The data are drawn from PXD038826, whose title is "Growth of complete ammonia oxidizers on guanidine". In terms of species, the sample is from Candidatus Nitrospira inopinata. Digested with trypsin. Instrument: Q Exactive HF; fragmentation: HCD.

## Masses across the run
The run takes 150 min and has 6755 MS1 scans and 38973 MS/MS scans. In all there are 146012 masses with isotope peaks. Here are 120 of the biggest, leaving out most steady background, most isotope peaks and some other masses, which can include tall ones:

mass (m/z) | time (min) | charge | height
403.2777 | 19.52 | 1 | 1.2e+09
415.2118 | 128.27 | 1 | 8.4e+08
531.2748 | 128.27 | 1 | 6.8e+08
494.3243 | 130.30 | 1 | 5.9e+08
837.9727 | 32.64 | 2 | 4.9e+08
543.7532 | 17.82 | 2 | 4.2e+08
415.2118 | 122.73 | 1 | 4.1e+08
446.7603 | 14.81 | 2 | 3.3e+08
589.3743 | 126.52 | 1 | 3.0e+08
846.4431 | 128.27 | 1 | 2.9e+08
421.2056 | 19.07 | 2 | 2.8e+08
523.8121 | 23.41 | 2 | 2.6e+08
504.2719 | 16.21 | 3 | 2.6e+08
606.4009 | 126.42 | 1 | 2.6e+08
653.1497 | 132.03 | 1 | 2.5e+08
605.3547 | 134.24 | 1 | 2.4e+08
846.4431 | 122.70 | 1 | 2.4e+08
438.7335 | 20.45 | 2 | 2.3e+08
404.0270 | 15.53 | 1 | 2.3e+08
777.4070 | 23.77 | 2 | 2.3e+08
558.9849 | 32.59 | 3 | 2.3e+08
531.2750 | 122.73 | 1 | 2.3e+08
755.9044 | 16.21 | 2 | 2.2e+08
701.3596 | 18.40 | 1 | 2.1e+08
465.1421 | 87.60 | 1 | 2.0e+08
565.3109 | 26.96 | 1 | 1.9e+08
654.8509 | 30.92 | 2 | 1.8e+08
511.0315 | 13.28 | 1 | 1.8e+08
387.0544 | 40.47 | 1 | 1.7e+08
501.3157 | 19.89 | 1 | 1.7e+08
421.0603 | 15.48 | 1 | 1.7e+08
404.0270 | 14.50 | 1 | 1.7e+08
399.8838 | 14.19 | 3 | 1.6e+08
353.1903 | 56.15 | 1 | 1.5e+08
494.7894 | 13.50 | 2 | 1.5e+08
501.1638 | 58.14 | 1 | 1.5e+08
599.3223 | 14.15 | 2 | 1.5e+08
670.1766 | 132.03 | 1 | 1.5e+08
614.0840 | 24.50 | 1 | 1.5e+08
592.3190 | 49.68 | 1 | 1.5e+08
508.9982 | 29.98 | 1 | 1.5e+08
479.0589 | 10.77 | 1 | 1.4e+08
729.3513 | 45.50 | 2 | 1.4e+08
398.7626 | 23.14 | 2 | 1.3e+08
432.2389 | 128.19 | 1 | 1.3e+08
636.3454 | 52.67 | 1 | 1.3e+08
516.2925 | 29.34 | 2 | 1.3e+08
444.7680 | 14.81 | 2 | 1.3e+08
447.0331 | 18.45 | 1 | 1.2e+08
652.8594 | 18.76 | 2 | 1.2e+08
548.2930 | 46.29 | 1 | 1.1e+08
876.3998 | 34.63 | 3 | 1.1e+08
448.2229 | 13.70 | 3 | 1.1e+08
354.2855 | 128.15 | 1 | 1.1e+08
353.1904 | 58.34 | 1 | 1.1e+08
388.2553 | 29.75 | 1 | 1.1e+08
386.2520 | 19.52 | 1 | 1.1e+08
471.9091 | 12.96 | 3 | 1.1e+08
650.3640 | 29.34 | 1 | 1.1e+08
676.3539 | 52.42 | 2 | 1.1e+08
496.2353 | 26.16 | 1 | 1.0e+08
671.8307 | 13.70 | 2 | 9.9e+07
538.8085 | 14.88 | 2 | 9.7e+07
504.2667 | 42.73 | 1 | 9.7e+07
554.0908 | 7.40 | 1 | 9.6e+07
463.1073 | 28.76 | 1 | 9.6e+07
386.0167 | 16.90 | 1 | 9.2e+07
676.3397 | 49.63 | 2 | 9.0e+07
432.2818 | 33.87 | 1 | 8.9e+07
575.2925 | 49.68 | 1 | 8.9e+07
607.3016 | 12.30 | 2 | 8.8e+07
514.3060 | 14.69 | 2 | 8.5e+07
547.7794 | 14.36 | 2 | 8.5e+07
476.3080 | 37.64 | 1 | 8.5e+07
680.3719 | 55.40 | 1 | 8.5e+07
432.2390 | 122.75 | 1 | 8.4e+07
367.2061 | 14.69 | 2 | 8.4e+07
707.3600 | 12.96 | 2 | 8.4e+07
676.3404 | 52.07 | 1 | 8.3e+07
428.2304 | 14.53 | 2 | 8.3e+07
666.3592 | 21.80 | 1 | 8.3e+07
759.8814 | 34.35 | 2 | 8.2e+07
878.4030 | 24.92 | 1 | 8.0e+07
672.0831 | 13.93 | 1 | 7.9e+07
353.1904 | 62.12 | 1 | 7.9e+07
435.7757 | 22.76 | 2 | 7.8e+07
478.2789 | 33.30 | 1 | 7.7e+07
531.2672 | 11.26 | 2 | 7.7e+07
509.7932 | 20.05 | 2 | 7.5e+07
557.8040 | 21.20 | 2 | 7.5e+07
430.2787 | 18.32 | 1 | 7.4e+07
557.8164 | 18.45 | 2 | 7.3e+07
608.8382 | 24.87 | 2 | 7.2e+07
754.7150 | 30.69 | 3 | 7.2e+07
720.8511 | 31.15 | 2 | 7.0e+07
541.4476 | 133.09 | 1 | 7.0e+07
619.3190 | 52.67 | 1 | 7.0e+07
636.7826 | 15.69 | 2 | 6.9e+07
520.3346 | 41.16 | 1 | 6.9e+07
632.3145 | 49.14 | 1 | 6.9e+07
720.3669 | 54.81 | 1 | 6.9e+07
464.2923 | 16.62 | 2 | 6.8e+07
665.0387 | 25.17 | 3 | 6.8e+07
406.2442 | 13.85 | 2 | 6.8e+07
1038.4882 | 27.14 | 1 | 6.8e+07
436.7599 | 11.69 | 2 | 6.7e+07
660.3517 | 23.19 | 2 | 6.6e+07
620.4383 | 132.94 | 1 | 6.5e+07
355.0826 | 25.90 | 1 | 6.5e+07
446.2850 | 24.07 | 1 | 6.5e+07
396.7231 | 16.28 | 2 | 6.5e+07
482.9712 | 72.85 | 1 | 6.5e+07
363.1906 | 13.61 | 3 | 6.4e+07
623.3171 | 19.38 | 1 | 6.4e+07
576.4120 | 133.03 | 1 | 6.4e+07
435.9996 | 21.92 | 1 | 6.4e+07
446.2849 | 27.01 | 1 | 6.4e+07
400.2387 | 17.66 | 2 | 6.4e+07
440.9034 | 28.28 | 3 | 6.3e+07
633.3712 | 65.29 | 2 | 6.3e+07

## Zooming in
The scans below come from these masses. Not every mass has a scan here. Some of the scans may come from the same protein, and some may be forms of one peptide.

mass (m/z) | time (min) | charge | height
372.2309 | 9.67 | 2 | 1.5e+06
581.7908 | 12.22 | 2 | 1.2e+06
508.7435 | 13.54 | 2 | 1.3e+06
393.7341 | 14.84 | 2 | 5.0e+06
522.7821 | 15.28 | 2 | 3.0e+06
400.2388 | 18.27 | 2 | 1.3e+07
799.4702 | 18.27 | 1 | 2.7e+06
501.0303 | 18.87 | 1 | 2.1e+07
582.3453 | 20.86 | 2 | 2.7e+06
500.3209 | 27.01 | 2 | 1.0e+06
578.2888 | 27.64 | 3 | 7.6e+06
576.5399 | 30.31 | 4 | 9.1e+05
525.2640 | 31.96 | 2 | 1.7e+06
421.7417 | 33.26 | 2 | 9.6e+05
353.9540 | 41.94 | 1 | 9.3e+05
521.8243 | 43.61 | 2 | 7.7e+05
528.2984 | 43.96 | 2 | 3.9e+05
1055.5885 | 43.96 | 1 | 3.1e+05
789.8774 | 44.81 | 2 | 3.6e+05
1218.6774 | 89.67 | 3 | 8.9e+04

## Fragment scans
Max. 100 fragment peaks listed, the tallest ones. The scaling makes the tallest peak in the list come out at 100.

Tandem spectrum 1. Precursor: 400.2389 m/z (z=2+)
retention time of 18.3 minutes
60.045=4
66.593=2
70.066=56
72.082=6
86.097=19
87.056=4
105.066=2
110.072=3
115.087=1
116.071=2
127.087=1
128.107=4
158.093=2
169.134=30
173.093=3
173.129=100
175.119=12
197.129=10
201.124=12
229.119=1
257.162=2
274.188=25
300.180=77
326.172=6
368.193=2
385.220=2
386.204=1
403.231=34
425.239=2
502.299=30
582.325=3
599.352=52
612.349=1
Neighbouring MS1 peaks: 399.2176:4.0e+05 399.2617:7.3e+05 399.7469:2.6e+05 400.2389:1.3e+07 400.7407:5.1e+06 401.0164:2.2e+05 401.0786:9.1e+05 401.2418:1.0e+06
Possible sequences:
#1 SIPVEVR: 0.95
Source protein: Uncharacterized protein (NITINOP_1859, A0A0S4KU60, Candidatus Nitrospira)
Fragment annotation: {"173.13": "a(2)", "300.18": "y(5)++", "70.07": "immonium P", "599.35": "y(5)", "403.23": "y(3)", "169.13": "int. PV-CO", "502.30": "y(4)", "274.19": "y(2)", "86.10": "immonium L/I", "201.12": "b(2)", "175.12": "y(1)", "197.13": "int. PV", "72.08": "immonium V", "326.17": "int. PVE", "60.05": "a(1)", "582.33": "y(5)-NH3", "158.09": "y(1)-NH3", "385.22": "y(3)-H2O", "425.24": "int. PVEV", "257.16": "y(2)-NH3", "229.12": "int. VE", "386.20": "y(3)-NH3"}

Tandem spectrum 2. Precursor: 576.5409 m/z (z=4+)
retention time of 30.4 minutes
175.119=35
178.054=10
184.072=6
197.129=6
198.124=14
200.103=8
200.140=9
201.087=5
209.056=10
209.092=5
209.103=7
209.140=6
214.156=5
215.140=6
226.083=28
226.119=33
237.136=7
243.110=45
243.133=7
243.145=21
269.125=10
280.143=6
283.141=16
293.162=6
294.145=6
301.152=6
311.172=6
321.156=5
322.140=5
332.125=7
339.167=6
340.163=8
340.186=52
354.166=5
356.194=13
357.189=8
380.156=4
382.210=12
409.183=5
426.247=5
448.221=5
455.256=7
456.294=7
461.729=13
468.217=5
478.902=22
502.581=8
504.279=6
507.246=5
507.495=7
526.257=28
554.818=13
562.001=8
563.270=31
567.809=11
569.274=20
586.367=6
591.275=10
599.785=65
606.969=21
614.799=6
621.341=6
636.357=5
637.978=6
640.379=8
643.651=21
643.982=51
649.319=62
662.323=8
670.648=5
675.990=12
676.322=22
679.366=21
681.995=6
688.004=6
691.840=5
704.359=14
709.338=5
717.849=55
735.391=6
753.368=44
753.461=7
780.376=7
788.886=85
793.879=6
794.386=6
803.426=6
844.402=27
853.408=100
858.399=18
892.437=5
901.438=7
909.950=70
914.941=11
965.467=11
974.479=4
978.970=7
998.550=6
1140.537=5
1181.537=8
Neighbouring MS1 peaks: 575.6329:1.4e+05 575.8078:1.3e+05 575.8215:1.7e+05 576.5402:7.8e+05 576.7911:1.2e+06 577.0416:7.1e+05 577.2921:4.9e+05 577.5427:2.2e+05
Possible sequences:
#1 AK(carb)NQLEAAHVFEQDSNFRR: 0.80
#2 (carb)-AKNQLEAAHVFEQDSNFRR: 0.10
Source protein: Putative Zn-dependent peptidase, M16 family (NITINOP_1393, A0A0S4KSW6, Candidatus Nitrospira)
Fragment annotation for the first candidate: {"853.41": "y(14)++", "788.89": "y(13)++", "909.95": "y(15)++", "599.79": "y(9)++", "649.32": "y(10)++", "717.85": "y(11)++", "340.19": "y(5)++", "243.11": "int. NQ", "753.37": "y(12)++", "175.12": "y(1)", "226.12": "b(2)-NH3", "844.40": "y(14)-H2O++", "478.90": "y(11)+++", "679.37": "y(5)", "243.15": "b(2)", "606.97": "y(15)+++", "569.27": "y(14)+++", "356.19": "int. NQL", "461.73": "y(7)++", "965.47": "y(16)-NH3++", "591.28": "y(9)-NH3++", "1181.54": "y(9)-NH3", "340.16": "b(3)-NH3", "502.58": "y(12)+++", "357.19": "b(3)", "780.38": "y(13)-NH3++", "243.13": "int. LE", "209.10": "int. AH", "901.44": "y(15)-NH3++", "237.14": "int. HV", "209.14": "int. HV-CO", "215.14": "int. LE-CO", "280.14": "int. AAH", "794.39": "y(6)", "409.18": "int. EAAH", "709.34": "y(11)-NH3++", "201.09": "int. EA", "468.22": "b(4)-NH3"}

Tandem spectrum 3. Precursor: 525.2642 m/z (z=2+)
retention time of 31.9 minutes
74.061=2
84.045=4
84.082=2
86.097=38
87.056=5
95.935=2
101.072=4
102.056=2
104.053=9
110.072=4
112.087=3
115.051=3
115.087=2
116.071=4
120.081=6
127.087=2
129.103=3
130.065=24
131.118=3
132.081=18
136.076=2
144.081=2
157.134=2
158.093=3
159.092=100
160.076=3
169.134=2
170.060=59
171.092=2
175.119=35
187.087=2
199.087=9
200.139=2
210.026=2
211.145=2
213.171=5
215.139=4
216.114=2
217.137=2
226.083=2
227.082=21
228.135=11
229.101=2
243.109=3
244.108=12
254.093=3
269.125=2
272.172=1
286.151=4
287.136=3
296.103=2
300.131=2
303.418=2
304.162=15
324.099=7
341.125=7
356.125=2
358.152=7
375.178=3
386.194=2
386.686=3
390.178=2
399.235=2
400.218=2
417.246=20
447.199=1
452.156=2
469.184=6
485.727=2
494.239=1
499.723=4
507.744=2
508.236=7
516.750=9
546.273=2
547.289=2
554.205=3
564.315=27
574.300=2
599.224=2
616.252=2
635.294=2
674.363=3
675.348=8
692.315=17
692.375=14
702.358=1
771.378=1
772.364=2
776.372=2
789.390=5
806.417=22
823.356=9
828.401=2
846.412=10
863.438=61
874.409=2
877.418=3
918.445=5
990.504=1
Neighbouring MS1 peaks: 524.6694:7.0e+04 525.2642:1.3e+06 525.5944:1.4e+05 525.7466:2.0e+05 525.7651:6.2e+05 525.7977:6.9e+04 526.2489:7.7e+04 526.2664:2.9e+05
Possible sequences:
#1 WGNQFLER: 0.99
Source protein: Putative Zn-dependent peptidase, M16 family (NITINOP_1393, A0A0S4KSW6, Candidatus Nitrospira)
Fragment annotation: {"159.09": "immonium W", "863.44": "y(7)", "86.10": "immonium L/I", "175.12": "y(1)", "564.32": "y(4)", "806.42": "y(6)", "417.25": "y(3)", "304.16": "y(2)", "692.38": "y(5)", "244.11": "b(2)", "846.41": "y(7)-NH3", "516.75": "prec-NH3++", "675.35": "y(5)-NH3", "358.15": "b(3)", "341.13": "b(3)-NH3", "120.08": "immonium F", "469.18": "b(4)-NH3", "87.06": "immonium N", "789.39": "y(6)-NH3", "101.07": "immonium Q", "84.05": "immonium E-H2O", "286.15": "y(2)-H2O", "158.09": "y(1)-NH3", "243.11": "int. NQ", "112.09": "immonium R-NH3", "287.14": "y(2)-NH3", "674.36": "y(5)-H2O", "547.29": "y(4)-NH3", "300.13": "int. GNQ", "400.22": "y(3)-NH3", "399.24": "y(3)-H2O", "216.11": "a(2)", "102.06": "immonium E", "390.18": "int. NQF", "616.25": "b(5)-NH3", "447.20": "int. GNQF"}

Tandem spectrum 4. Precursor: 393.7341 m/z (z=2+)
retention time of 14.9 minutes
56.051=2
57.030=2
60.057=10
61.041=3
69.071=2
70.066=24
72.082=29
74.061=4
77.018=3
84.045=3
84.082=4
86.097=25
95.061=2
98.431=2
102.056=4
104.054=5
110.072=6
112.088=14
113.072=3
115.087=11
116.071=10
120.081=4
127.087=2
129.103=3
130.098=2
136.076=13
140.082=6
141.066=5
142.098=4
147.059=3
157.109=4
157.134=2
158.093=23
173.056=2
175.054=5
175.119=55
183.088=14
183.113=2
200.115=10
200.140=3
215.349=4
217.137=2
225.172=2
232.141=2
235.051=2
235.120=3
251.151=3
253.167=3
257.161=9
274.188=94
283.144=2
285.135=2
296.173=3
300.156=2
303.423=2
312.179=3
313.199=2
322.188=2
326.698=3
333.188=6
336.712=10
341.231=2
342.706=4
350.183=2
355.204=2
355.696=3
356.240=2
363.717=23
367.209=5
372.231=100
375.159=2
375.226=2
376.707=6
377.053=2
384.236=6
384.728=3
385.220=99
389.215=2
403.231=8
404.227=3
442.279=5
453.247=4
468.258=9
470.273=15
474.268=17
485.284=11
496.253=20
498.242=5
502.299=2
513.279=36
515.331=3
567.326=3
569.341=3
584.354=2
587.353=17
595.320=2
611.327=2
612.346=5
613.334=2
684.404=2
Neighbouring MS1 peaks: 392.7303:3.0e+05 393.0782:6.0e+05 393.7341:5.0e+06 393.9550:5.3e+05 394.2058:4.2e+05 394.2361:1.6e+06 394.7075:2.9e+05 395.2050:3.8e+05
Possible sequences: unidentified

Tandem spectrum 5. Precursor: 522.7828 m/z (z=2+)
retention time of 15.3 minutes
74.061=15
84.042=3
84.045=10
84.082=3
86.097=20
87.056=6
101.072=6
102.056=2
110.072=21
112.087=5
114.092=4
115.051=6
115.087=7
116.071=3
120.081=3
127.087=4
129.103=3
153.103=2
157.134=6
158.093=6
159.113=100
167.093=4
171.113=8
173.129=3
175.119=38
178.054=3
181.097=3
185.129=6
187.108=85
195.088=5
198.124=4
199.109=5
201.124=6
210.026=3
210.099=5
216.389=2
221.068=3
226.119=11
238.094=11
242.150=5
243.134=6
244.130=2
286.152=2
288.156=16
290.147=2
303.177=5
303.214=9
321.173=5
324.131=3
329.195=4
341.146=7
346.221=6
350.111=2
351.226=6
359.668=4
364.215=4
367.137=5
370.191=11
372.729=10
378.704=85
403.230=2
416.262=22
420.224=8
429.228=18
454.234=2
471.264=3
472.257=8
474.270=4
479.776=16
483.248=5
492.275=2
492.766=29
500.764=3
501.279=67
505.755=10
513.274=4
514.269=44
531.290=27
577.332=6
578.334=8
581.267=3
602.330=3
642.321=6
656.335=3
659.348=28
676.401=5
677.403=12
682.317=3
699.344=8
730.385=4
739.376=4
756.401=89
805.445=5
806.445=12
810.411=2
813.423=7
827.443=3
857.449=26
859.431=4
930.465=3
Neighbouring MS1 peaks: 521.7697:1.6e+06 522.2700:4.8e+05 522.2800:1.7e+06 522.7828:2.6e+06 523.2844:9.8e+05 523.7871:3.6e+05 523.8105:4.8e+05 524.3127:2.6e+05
Possible sequences:
#1 SVTPQDIQR with an M+1 precursor: 0.99
Source protein: Putative Zn-dependent peptidase, M16 family (NITINOP_1393, A0A0S4KSW6, Candidatus Nitrospira)
Fragment annotation: {"159.11": "a(2)", "756.40": "y(6)", "187.11": "b(2)", "378.70": "y(6)++", "175.12": "y(1)", "659.35": "y(5)", "531.29": "y(4)", "857.45": "y(7)", "416.26": "y(3)", "86.10": "immonium L/I", "429.23": "y(7)++", "288.16": "b(3)", "74.06": "immonium T", "370.19": "y(6)-NH3++", "226.12": "int. PQ", "84.05": "immonium Q-NH3", "420.22": "y(7)-H2O++", "171.11": "int. TP-CO", "341.15": "int. PQD", "158.09": "y(1)-NH3", "642.32": "y(5)-NH3", "101.07": "immonium Q", "201.12": "int. VT", "303.18": "y(2)", "112.09": "immonium R-NH3", "199.11": "int. TP", "321.17": "y(5)-H2O++", "242.15": "int. IQ", "198.12": "int. PQ-CO", "739.38": "y(6)-NH3", "181.10": "int. TP-H2O", "173.13": "int. VT-CO", "286.15": "y(2)-NH3"}

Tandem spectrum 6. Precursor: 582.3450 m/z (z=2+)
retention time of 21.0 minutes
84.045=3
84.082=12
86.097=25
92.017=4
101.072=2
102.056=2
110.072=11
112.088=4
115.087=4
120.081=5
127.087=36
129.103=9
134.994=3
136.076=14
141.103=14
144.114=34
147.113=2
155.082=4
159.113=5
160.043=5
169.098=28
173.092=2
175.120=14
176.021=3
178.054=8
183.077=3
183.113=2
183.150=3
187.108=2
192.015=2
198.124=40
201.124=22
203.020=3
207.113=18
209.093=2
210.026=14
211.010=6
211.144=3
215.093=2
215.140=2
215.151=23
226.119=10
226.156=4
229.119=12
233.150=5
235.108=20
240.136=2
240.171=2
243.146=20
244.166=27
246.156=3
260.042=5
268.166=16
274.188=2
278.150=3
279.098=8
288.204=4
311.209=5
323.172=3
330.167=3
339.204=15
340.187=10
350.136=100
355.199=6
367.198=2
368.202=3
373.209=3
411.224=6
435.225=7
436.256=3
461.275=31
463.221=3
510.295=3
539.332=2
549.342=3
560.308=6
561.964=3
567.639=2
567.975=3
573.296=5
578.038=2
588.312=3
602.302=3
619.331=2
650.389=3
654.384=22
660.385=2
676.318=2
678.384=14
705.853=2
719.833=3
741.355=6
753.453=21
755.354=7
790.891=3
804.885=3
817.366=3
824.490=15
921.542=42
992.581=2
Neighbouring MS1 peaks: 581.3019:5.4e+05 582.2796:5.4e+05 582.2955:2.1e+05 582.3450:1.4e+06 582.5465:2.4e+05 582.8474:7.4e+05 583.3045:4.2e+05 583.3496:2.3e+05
Possible sequences:
#1 K(carb)APAVAPIEPK: 0.90
Source protein: Histone protein (NITINOP_1822, A0A0S4KU28, Candidatus Nitrospira)
Fragment annotation: {"921.54": "y(9)", "144.11": "a(1)", "461.28": "y(9)++", "244.17": "y(2)", "86.10": "immonium L/I", "215.15": "a(2)", "654.38": "y(6)", "753.45": "y(7)", "243.15": "b(2)", "268.17": "int. PAV", "339.20": "int. APAV", "824.49": "y(8)", "84.08": "immonium K-NH3", "226.12": "b(2)-NH3", "340.19": "int. PIE", "129.10": "y(1)-H2O", "355.20": "y(3)-H2O", "411.22": "int. APIE", "226.16": "y(2)-H2O", "84.05": "immonium E-H2O", "373.21": "y(3)", "323.17": "b(3)-NH3", "436.26": "int. PAVAP", "549.34": "int. PAVAPI", "147.11": "y(1)", "992.58": "y(10)", "102.06": "immonium E", "660.39": "b(7)-H2O", "240.14": "int. APA"}

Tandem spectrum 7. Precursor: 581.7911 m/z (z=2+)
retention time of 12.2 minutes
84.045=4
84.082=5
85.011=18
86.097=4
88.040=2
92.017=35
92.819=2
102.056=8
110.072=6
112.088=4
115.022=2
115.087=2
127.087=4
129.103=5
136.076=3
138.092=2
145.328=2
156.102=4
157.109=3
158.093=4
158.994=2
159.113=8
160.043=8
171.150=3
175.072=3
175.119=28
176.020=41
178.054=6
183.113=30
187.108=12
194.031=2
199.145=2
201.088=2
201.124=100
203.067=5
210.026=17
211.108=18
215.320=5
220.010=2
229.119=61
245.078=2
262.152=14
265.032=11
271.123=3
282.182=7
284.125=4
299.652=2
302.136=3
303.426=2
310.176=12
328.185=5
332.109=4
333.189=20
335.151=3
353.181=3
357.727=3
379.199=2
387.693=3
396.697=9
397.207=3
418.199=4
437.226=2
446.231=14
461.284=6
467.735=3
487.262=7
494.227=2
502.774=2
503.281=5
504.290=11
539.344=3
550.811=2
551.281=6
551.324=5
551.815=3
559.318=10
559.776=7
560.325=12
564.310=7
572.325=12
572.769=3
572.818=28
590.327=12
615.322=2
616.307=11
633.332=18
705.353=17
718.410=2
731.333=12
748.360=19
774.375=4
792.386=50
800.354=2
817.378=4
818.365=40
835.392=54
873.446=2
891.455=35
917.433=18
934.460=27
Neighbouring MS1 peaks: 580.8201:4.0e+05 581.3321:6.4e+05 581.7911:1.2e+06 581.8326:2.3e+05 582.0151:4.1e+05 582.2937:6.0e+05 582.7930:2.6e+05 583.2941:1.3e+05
Possible sequences:
#1 EVVSDEK(carb)ASR: 0.90
Source protein: Histone protein (NITINOP_1822, A0A0S4KU28, Candidatus Nitrospira)
Fragment annotation: {"201.12": "a(2)", "229.12": "b(2)", "835.39": "y(7)", "818.37": "y(7)-NH3", "175.12": "y(1)", "934.46": "y(8)", "333.19": "y(3)", "748.36": "y(6)", "633.33": "y(5)", "917.43": "y(8)-NH3", "211.11": "b(2)-H2O", "262.15": "y(2)", "731.33": "y(6)-NH3", "310.18": "b(3)-H2O", "187.11": "int. VS", "504.29": "y(4)", "616.31": "y(5)-NH3", "159.11": "int. VS-CO", "102.06": "a(1)", "487.26": "y(4)-NH3", "203.07": "int. SD", "328.19": "b(3)", "158.09": "y(1)-NH3", "112.09": "immonium R-NH3", "284.13": "int. VSD-H2O", "84.05": "immonium E-H2O", "418.20": "y(7)++", "332.11": "int. SDE", "817.38": "y(7)-H2O", "157.11": "y(1)-H2O", "171.15": "int. VV-CO", "467.74": "y(8)++", "397.21": "b(4)-H2O", "302.14": "int. VSD", "175.07": "int. SD-CO", "615.32": "y(5)-H2O", "88.04": "immonium D", "245.08": "int. DE", "199.15": "int. VV"}

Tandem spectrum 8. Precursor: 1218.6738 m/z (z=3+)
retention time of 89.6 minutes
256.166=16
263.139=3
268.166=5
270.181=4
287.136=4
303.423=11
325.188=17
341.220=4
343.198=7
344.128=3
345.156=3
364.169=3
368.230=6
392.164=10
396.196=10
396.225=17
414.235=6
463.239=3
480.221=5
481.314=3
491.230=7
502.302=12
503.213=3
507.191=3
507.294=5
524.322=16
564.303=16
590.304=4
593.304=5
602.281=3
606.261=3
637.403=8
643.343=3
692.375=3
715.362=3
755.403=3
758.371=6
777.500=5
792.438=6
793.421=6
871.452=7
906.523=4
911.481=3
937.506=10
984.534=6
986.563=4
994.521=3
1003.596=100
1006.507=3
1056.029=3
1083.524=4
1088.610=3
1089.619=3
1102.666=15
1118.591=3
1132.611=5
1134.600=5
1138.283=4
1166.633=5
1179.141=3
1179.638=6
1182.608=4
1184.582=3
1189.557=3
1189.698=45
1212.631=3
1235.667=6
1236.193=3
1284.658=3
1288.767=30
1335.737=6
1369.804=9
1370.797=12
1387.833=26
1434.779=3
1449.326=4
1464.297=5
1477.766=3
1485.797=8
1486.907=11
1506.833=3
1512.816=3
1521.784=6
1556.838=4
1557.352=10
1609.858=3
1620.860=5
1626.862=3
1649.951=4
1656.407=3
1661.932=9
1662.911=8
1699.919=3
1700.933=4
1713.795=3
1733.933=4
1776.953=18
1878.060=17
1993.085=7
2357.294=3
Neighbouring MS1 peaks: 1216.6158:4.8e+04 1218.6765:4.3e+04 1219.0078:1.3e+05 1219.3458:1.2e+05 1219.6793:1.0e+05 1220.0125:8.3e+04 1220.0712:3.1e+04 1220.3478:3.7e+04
Possible sequences: no confident match

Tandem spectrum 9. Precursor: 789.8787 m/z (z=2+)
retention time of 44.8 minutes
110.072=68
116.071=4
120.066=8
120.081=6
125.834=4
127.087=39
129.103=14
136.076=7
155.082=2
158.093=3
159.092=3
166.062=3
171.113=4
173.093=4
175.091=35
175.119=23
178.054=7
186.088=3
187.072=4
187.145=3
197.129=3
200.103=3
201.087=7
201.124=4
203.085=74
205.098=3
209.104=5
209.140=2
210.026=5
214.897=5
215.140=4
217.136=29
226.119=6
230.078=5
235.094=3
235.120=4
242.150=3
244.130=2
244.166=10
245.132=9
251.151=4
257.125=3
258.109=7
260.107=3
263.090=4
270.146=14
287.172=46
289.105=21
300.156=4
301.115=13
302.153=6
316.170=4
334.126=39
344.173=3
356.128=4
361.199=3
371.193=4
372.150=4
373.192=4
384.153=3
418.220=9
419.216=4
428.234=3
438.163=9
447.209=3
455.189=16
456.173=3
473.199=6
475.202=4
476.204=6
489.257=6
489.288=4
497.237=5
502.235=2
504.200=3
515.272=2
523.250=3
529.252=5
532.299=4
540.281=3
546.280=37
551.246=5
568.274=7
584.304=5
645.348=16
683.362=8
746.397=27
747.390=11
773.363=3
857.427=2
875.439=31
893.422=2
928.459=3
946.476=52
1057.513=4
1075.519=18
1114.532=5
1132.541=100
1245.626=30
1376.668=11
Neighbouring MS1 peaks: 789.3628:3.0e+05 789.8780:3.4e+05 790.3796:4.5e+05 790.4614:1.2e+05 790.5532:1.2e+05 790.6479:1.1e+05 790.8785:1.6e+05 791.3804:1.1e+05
Possible sequences:
#1 AMMLGEAETVGAGWR: 0.99
Source protein: Putative Zn-dependent peptidase, M16 family (NITINOP_1393, A0A0S4KSW6, Candidatus Nitrospira)
Fragment annotation: {"1132.54": "y(11)", "203.09": "b(2)", "946.48": "y(9)", "334.13": "b(3)", "546.28": "y(5)", "175.09": "a(2)", "875.44": "y(8)", "1245.63": "y(12)", "217.14": "int. ML-CO", "746.40": "y(7)", "175.12": "y(1)", "1075.52": "y(10)", "645.35": "y(6)", "1376.67": "y(13)", "418.22": "y(3)", "245.13": "int. ML", "258.11": "int. GEA", "201.09": "int. EA", "302.15": "int. MLG", "489.26": "y(4)", "1114.53": "y(11)-H2O", "529.25": "y(5)-NH3", "263.09": "int. MM", "300.16": "int. LGE", "371.19": "int. LGEA", "187.07": "int. GE", "173.09": "int. EA-CO", "171.11": "int. LG", "1057.51": "y(10)-H2O", "201.12": "int. TV", "419.22": "a(4)", "344.17": "y(2)-NH3", "361.20": "y(2)", "186.09": "int. GAG", "159.09": "immonium W", "928.46": "y(9)-H2O", "235.09": "int. MM-CO", "158.09": "y(1)-NH3", "447.21": "b(4)", "857.43": "y(8)-H2O"}

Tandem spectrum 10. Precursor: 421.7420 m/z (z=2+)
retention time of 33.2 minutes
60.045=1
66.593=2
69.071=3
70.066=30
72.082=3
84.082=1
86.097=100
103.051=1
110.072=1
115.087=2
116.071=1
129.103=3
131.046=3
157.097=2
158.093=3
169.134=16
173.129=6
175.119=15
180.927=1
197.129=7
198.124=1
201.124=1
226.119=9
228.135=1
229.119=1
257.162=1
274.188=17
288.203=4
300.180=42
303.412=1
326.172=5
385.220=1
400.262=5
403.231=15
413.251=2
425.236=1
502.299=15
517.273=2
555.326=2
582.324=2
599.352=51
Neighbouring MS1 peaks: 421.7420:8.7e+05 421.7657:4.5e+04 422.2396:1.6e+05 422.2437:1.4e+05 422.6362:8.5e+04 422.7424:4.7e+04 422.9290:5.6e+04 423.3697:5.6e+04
Compared with scan 1, this peptide measures about 43.01 Da heavier. Recurring here: that scan's y(1), y(2), y(3), y(4), y(5) and y(5)++.
Possible sequences:
#1 (carb)-SIPVEVR: 0.90
Source protein: Uncharacterized protein (NITINOP_1859, A0A0S4KU60, Candidatus Nitrospira)
Fragment annotation: {"86.10": "immonium L/I", "599.35": "y(5)", "300.18": "y(5)++", "70.07": "immonium P", "274.19": "y(2)", "169.13": "int. PV-CO", "403.23": "y(3)", "502.30": "y(4)", "175.12": "y(1)", "226.12": "b(2)-H2O", "197.13": "int. PV", "326.17": "int. PVE", "72.08": "immonium V", "158.09": "y(1)-NH3", "131.05": "b(1)", "582.32": "y(5)-NH3", "257.16": "y(2)-NH3", "201.12": "int. VE-CO", "229.12": "int. VE", "103.05": "a(1)", "385.22": "y(3)-H2O", "60.05": "immonium S"}

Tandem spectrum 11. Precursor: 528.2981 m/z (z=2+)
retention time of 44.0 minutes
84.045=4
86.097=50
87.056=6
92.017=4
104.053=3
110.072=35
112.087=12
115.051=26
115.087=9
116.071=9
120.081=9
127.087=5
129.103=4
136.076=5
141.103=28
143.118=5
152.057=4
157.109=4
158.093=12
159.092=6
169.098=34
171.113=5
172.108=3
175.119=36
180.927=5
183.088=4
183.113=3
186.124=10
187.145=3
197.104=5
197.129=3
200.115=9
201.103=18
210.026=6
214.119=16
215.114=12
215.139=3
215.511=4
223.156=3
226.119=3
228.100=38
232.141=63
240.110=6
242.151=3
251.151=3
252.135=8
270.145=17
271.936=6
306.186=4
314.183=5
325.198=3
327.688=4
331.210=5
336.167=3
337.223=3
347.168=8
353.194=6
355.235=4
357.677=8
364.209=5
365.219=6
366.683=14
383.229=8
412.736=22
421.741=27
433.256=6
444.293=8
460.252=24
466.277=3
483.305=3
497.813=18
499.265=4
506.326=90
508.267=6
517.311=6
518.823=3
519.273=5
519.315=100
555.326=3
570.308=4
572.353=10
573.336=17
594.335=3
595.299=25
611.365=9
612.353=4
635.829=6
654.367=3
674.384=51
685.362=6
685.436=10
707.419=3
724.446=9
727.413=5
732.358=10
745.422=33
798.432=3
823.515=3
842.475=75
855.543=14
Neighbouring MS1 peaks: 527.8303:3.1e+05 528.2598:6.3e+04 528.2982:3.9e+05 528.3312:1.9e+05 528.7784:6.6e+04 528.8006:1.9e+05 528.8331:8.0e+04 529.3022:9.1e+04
Possible sequences:
#1 (carb)-AVPATIIDGR: 0.85
Source protein: Putative Thioredoxin (NITINOP_2086, A0A0S4KZB4, Candidatus Nitrospira)
Fragment annotation: {"842.48": "y(8)", "232.14": "y(2)", "674.38": "y(6)", "86.10": "immonium L/I", "175.12": "y(1)", "745.42": "y(7)", "421.74": "y(8)++", "115.05": "b(1)", "460.25": "y(4)", "412.74": "y(8)-H2O++", "573.34": "y(5)", "270.15": "int. PAT", "214.12": "b(2)", "158.09": "y(1)-NH3", "112.09": "immonium R-NH3", "215.11": "y(2)-NH3", "186.12": "a(2)", "252.14": "int. PAT-H2O", "347.17": "y(3)", "383.23": "int. PATI", "87.06": "a(1)", "727.41": "y(7)-H2O", "364.21": "y(7)-H2O++", "157.11": "y(1)-H2O", "555.33": "y(5)-H2O"}

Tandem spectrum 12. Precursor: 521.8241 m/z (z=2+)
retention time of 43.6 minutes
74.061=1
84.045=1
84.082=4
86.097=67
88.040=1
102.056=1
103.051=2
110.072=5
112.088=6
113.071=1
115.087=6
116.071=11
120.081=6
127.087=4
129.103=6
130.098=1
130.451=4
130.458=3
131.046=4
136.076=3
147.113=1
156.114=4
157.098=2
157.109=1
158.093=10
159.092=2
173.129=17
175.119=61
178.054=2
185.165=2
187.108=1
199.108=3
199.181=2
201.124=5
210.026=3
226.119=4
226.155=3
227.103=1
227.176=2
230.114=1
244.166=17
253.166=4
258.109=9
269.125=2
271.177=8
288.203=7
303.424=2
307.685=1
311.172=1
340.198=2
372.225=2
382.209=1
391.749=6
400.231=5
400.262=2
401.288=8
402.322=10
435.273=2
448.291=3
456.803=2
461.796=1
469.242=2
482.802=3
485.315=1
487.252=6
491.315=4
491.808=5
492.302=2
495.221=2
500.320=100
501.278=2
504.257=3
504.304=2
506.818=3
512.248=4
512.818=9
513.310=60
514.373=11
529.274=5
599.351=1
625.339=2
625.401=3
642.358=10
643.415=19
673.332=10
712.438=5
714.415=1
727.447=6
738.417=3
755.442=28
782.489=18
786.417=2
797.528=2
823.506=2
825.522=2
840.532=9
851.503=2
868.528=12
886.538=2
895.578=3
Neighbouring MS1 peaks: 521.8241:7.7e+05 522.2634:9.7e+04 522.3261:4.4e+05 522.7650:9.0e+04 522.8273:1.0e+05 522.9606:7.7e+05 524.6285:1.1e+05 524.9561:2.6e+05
Possible sequences:
#1 (carb)-SIRELLIR: 0.85
Source protein: Putative Disulfide oxidoreductase dsbA (NITINOP_0389, A0A0S4KN32, Candidatus Nitrospira)
Fragment annotation: {"86.10": "immonium L/I", "175.12": "y(1)", "513.31": "prec-NH3++", "755.44": "b(6)", "643.42": "y(5)", "782.49": "y(6)-NH3", "868.53": "b(7)", "514.37": "y(4)", "642.36": "b(5)", "158.09": "y(1)-NH3", "512.82": "prec-H2O++", "840.53": "a(7)", "271.18": "y(2)-NH3", "401.29": "y(3)", "288.20": "y(2)", "112.09": "immonium R-NH3", "391.75": "y(6)-NH3++", "727.45": "a(6)", "529.27": "b(4)", "400.23": "b(3)", "226.12": "b(2)-H2O", "131.05": "b(1)", "512.25": "b(4)-NH3", "738.42": "b(6)-NH3", "448.29": "y(7)-NH3++", "895.58": "y(7)-NH3", "625.40": "y(5)-H2O", "456.80": "y(7)++", "227.18": "int. LL", "400.26": "y(6)++", "103.05": "a(1)", "199.18": "int. LL-CO", "501.28": "a(4)", "851.50": "b(7)-NH3", "84.05": "immonium E-H2O", "157.11": "y(1)-H2O", "102.06": "immonium E"}

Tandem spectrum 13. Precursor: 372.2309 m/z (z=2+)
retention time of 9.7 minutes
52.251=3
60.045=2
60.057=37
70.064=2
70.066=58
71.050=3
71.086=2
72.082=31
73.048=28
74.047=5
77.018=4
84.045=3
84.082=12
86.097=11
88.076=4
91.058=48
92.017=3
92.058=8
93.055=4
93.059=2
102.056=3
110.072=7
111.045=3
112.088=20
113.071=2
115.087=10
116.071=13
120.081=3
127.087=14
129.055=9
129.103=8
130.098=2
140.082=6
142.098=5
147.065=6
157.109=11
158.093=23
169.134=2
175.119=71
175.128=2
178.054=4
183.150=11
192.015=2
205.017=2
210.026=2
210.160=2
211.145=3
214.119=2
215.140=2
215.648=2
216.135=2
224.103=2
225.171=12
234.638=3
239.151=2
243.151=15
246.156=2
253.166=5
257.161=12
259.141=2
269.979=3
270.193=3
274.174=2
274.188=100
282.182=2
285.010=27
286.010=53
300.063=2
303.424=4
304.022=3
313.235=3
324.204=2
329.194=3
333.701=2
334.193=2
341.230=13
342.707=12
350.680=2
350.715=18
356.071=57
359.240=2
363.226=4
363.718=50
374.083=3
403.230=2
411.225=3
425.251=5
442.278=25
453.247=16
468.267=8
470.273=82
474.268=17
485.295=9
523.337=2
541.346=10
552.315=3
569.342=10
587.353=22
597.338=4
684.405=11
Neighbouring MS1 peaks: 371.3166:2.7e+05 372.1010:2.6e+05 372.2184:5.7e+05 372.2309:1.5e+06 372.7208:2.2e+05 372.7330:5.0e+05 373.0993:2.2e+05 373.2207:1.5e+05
Possible sequences: not identified

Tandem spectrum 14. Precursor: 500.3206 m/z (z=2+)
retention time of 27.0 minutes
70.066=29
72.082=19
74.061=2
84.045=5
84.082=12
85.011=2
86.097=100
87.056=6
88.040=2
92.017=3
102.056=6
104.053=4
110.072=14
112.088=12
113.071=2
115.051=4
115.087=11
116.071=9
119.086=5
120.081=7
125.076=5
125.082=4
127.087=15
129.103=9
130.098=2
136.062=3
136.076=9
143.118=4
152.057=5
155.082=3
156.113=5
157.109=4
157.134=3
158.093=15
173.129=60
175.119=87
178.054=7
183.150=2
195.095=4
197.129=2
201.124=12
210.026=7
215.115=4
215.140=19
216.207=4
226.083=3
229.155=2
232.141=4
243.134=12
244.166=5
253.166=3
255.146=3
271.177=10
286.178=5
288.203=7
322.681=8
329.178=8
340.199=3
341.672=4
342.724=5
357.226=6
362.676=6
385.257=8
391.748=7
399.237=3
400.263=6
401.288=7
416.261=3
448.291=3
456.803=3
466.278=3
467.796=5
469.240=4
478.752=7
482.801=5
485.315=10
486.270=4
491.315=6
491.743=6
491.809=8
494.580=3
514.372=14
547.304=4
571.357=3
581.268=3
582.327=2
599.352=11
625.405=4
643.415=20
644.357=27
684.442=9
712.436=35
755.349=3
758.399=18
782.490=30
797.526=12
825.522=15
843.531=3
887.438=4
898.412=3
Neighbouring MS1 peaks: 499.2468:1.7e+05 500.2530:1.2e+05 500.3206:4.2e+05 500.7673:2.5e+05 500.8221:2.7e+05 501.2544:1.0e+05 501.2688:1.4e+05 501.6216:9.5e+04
Compared with scan 12, the neutral mass is about 43.01 Da lighter. Shared peaks include scan 12's y(1), y(2), y(3), y(4), y(5), y(6)++ and y(7)++. Moved by the same mass: that scan's b(3) to 357.23, b(4) to 486.27, b(5) to 599.35, b(6) to 712.44, b(7) to 825.52.
Possible sequences:
#1 SIRELLIR: 0.99
Source protein: Putative Disulfide oxidoreductase dsbA (NITINOP_0389, A0A0S4KN32, Candidatus Nitrospira)
Fragment annotation: {"86.10": "immonium L/I", "175.12": "y(1)", "173.13": "a(2)", "712.44": "b(6)", "782.49": "y(6)-NH3", "643.42": "y(5)", "215.14": "int. EL-CO", "825.52": "b(7)", "158.09": "y(1)-NH3", "514.37": "y(4)", "797.53": "a(7)", "112.09": "immonium R-NH3", "243.13": "int. EL", "201.12": "b(2)", "599.35": "b(5)", "271.18": "y(2)-NH3", "684.44": "a(6)", "491.81": "prec-NH3++", "391.75": "y(6)-NH3++", "401.29": "y(3)", "288.20": "y(2)", "102.06": "immonium E", "400.26": "y(6)++", "491.32": "prec-H2O++", "357.23": "b(3)", "84.05": "immonium E-H2O", "486.27": "b(4)", "625.41": "y(5)-H2O", "469.24": "b(4)-NH3", "157.11": "y(1)-H2O", "448.29": "y(7)-NH3++", "340.20": "b(3)-NH3", "456.80": "y(7)++", "399.24": "int. IRE", "571.36": "a(5)", "582.33": "b(5)-NH3"}

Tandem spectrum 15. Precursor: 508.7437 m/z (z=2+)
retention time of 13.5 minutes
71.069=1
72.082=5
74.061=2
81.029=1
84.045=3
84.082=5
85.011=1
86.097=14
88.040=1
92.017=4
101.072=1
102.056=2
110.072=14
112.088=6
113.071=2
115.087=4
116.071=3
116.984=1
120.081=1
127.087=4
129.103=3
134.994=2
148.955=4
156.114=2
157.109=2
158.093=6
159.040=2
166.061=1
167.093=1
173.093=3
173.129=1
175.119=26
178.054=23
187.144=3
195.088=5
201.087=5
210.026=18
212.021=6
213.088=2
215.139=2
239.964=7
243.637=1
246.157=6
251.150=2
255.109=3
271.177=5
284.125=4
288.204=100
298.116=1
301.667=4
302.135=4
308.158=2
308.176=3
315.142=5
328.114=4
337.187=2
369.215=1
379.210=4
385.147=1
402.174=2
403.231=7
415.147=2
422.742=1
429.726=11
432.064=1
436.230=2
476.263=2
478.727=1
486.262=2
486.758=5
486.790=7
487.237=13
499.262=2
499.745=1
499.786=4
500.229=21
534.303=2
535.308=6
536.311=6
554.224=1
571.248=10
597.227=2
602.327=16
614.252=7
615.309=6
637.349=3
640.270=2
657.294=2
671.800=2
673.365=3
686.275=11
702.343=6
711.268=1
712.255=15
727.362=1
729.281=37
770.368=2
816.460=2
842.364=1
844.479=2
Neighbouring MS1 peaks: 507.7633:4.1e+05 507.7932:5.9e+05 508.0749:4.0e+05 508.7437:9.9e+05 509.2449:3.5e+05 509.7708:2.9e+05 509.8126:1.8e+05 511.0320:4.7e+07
Possible sequences:
#1 (carb)-DRSPDDLR: 0.85
Source protein: Small-conductance mechanosensitive ion channel (NITINOP_2742, A0A0S4L112, Candidatus Nitrospira)
Fragment annotation: {"288.20": "y(2)", "729.28": "b(6)", "175.12": "y(1)", "500.23": "prec-NH3++", "712.26": "b(6)-NH3", "86.10": "immonium L/I", "429.73": "y(7)++", "403.23": "y(3)", "614.25": "b(5)", "615.31": "y(5)", "158.09": "y(1)-NH3", "702.34": "y(6)", "112.09": "immonium R-NH3", "271.18": "y(2)-NH3", "315.14": "b(2)", "328.11": "int. PDD", "402.17": "b(3)", "308.16": "y(5)++", "213.09": "int. PD", "597.23": "b(5)-NH3", "159.04": "b(1)", "415.15": "int. SPDD", "157.11": "y(1)-H2O", "298.12": "b(2)-NH3", "88.04": "immonium D", "385.15": "b(3)-NH3", "842.36": "b(7)", "711.27": "b(6)-H2O"}

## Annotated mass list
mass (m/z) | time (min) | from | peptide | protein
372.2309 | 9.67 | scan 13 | unlabelled | -
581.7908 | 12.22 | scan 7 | EVVSDEK(carb)ASR | Histone protein (A0A0S4KU28)
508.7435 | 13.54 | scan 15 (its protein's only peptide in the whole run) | (carb)-DRSPDDLR | Small-conductance mechanosensitive ion channel (A0A0S4L112) (rests on one peptide)
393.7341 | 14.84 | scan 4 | unlabelled | -
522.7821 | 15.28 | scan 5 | SVTPQDIQR with an M+1 precursor | Putative Zn-dependent peptidase, M16 family (A0A0S4KSW6)
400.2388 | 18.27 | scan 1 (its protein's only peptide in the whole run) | SIPVEVR | Uncharacterized protein (A0A0S4KU60) (rests on one peptide)
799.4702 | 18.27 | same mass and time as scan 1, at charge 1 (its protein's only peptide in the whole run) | SIPVEVR | Uncharacterized protein (A0A0S4KU60) (rests on one peptide)
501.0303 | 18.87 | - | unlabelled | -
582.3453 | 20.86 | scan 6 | K(carb)APAVAPIEPK | Histone protein (A0A0S4KU28)
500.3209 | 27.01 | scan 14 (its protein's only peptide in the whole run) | SIRELLIR | Putative Disulfide oxidoreductase dsbA (A0A0S4KN32) (rests on one peptide)
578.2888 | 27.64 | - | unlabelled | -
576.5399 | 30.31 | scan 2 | AK(carb)NQLEAAHVFEQDSNFRR (site uncertain) | Putative Zn-dependent peptidase, M16 family (A0A0S4KSW6)
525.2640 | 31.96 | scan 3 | WGNQFLER | Putative Zn-dependent peptidase, M16 family (A0A0S4KSW6)
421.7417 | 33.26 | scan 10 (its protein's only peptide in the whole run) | (carb)-SIPVEVR | Uncharacterized protein (A0A0S4KU60) (rests on one peptide)
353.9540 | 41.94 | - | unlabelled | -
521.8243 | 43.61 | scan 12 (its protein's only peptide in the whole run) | (carb)-SIRELLIR | Putative Disulfide oxidoreductase dsbA (A0A0S4KN32) (rests on one peptide)
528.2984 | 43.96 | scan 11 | (carb)-AVPATIIDGR | Putative Thioredoxin (A0A0S4KZB4)
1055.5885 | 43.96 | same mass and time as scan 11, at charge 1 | (carb)-AVPATIIDGR | Putative Thioredoxin (A0A0S4KZB4)
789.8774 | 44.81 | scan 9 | AMMLGEAETVGAGWR | Putative Zn-dependent peptidase, M16 family (A0A0S4KSW6)
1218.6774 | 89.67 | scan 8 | unlabelled | -

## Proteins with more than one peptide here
- Scans 2, 3, 5 and 9: 4 peptides of Putative Zn-dependent peptidase, M16 family (NITINOP_1393, A0A0S4KSW6, Candidatus Nitrospira). These scans cover residues 378-419 and 422-430 of its 467 residues.
- Scans 6 and 7: 2 peptides of Histone protein (NITINOP_1822, A0A0S4KU28, Candidatus Nitrospira). These scans cover residues 80-100 of its 155 residues.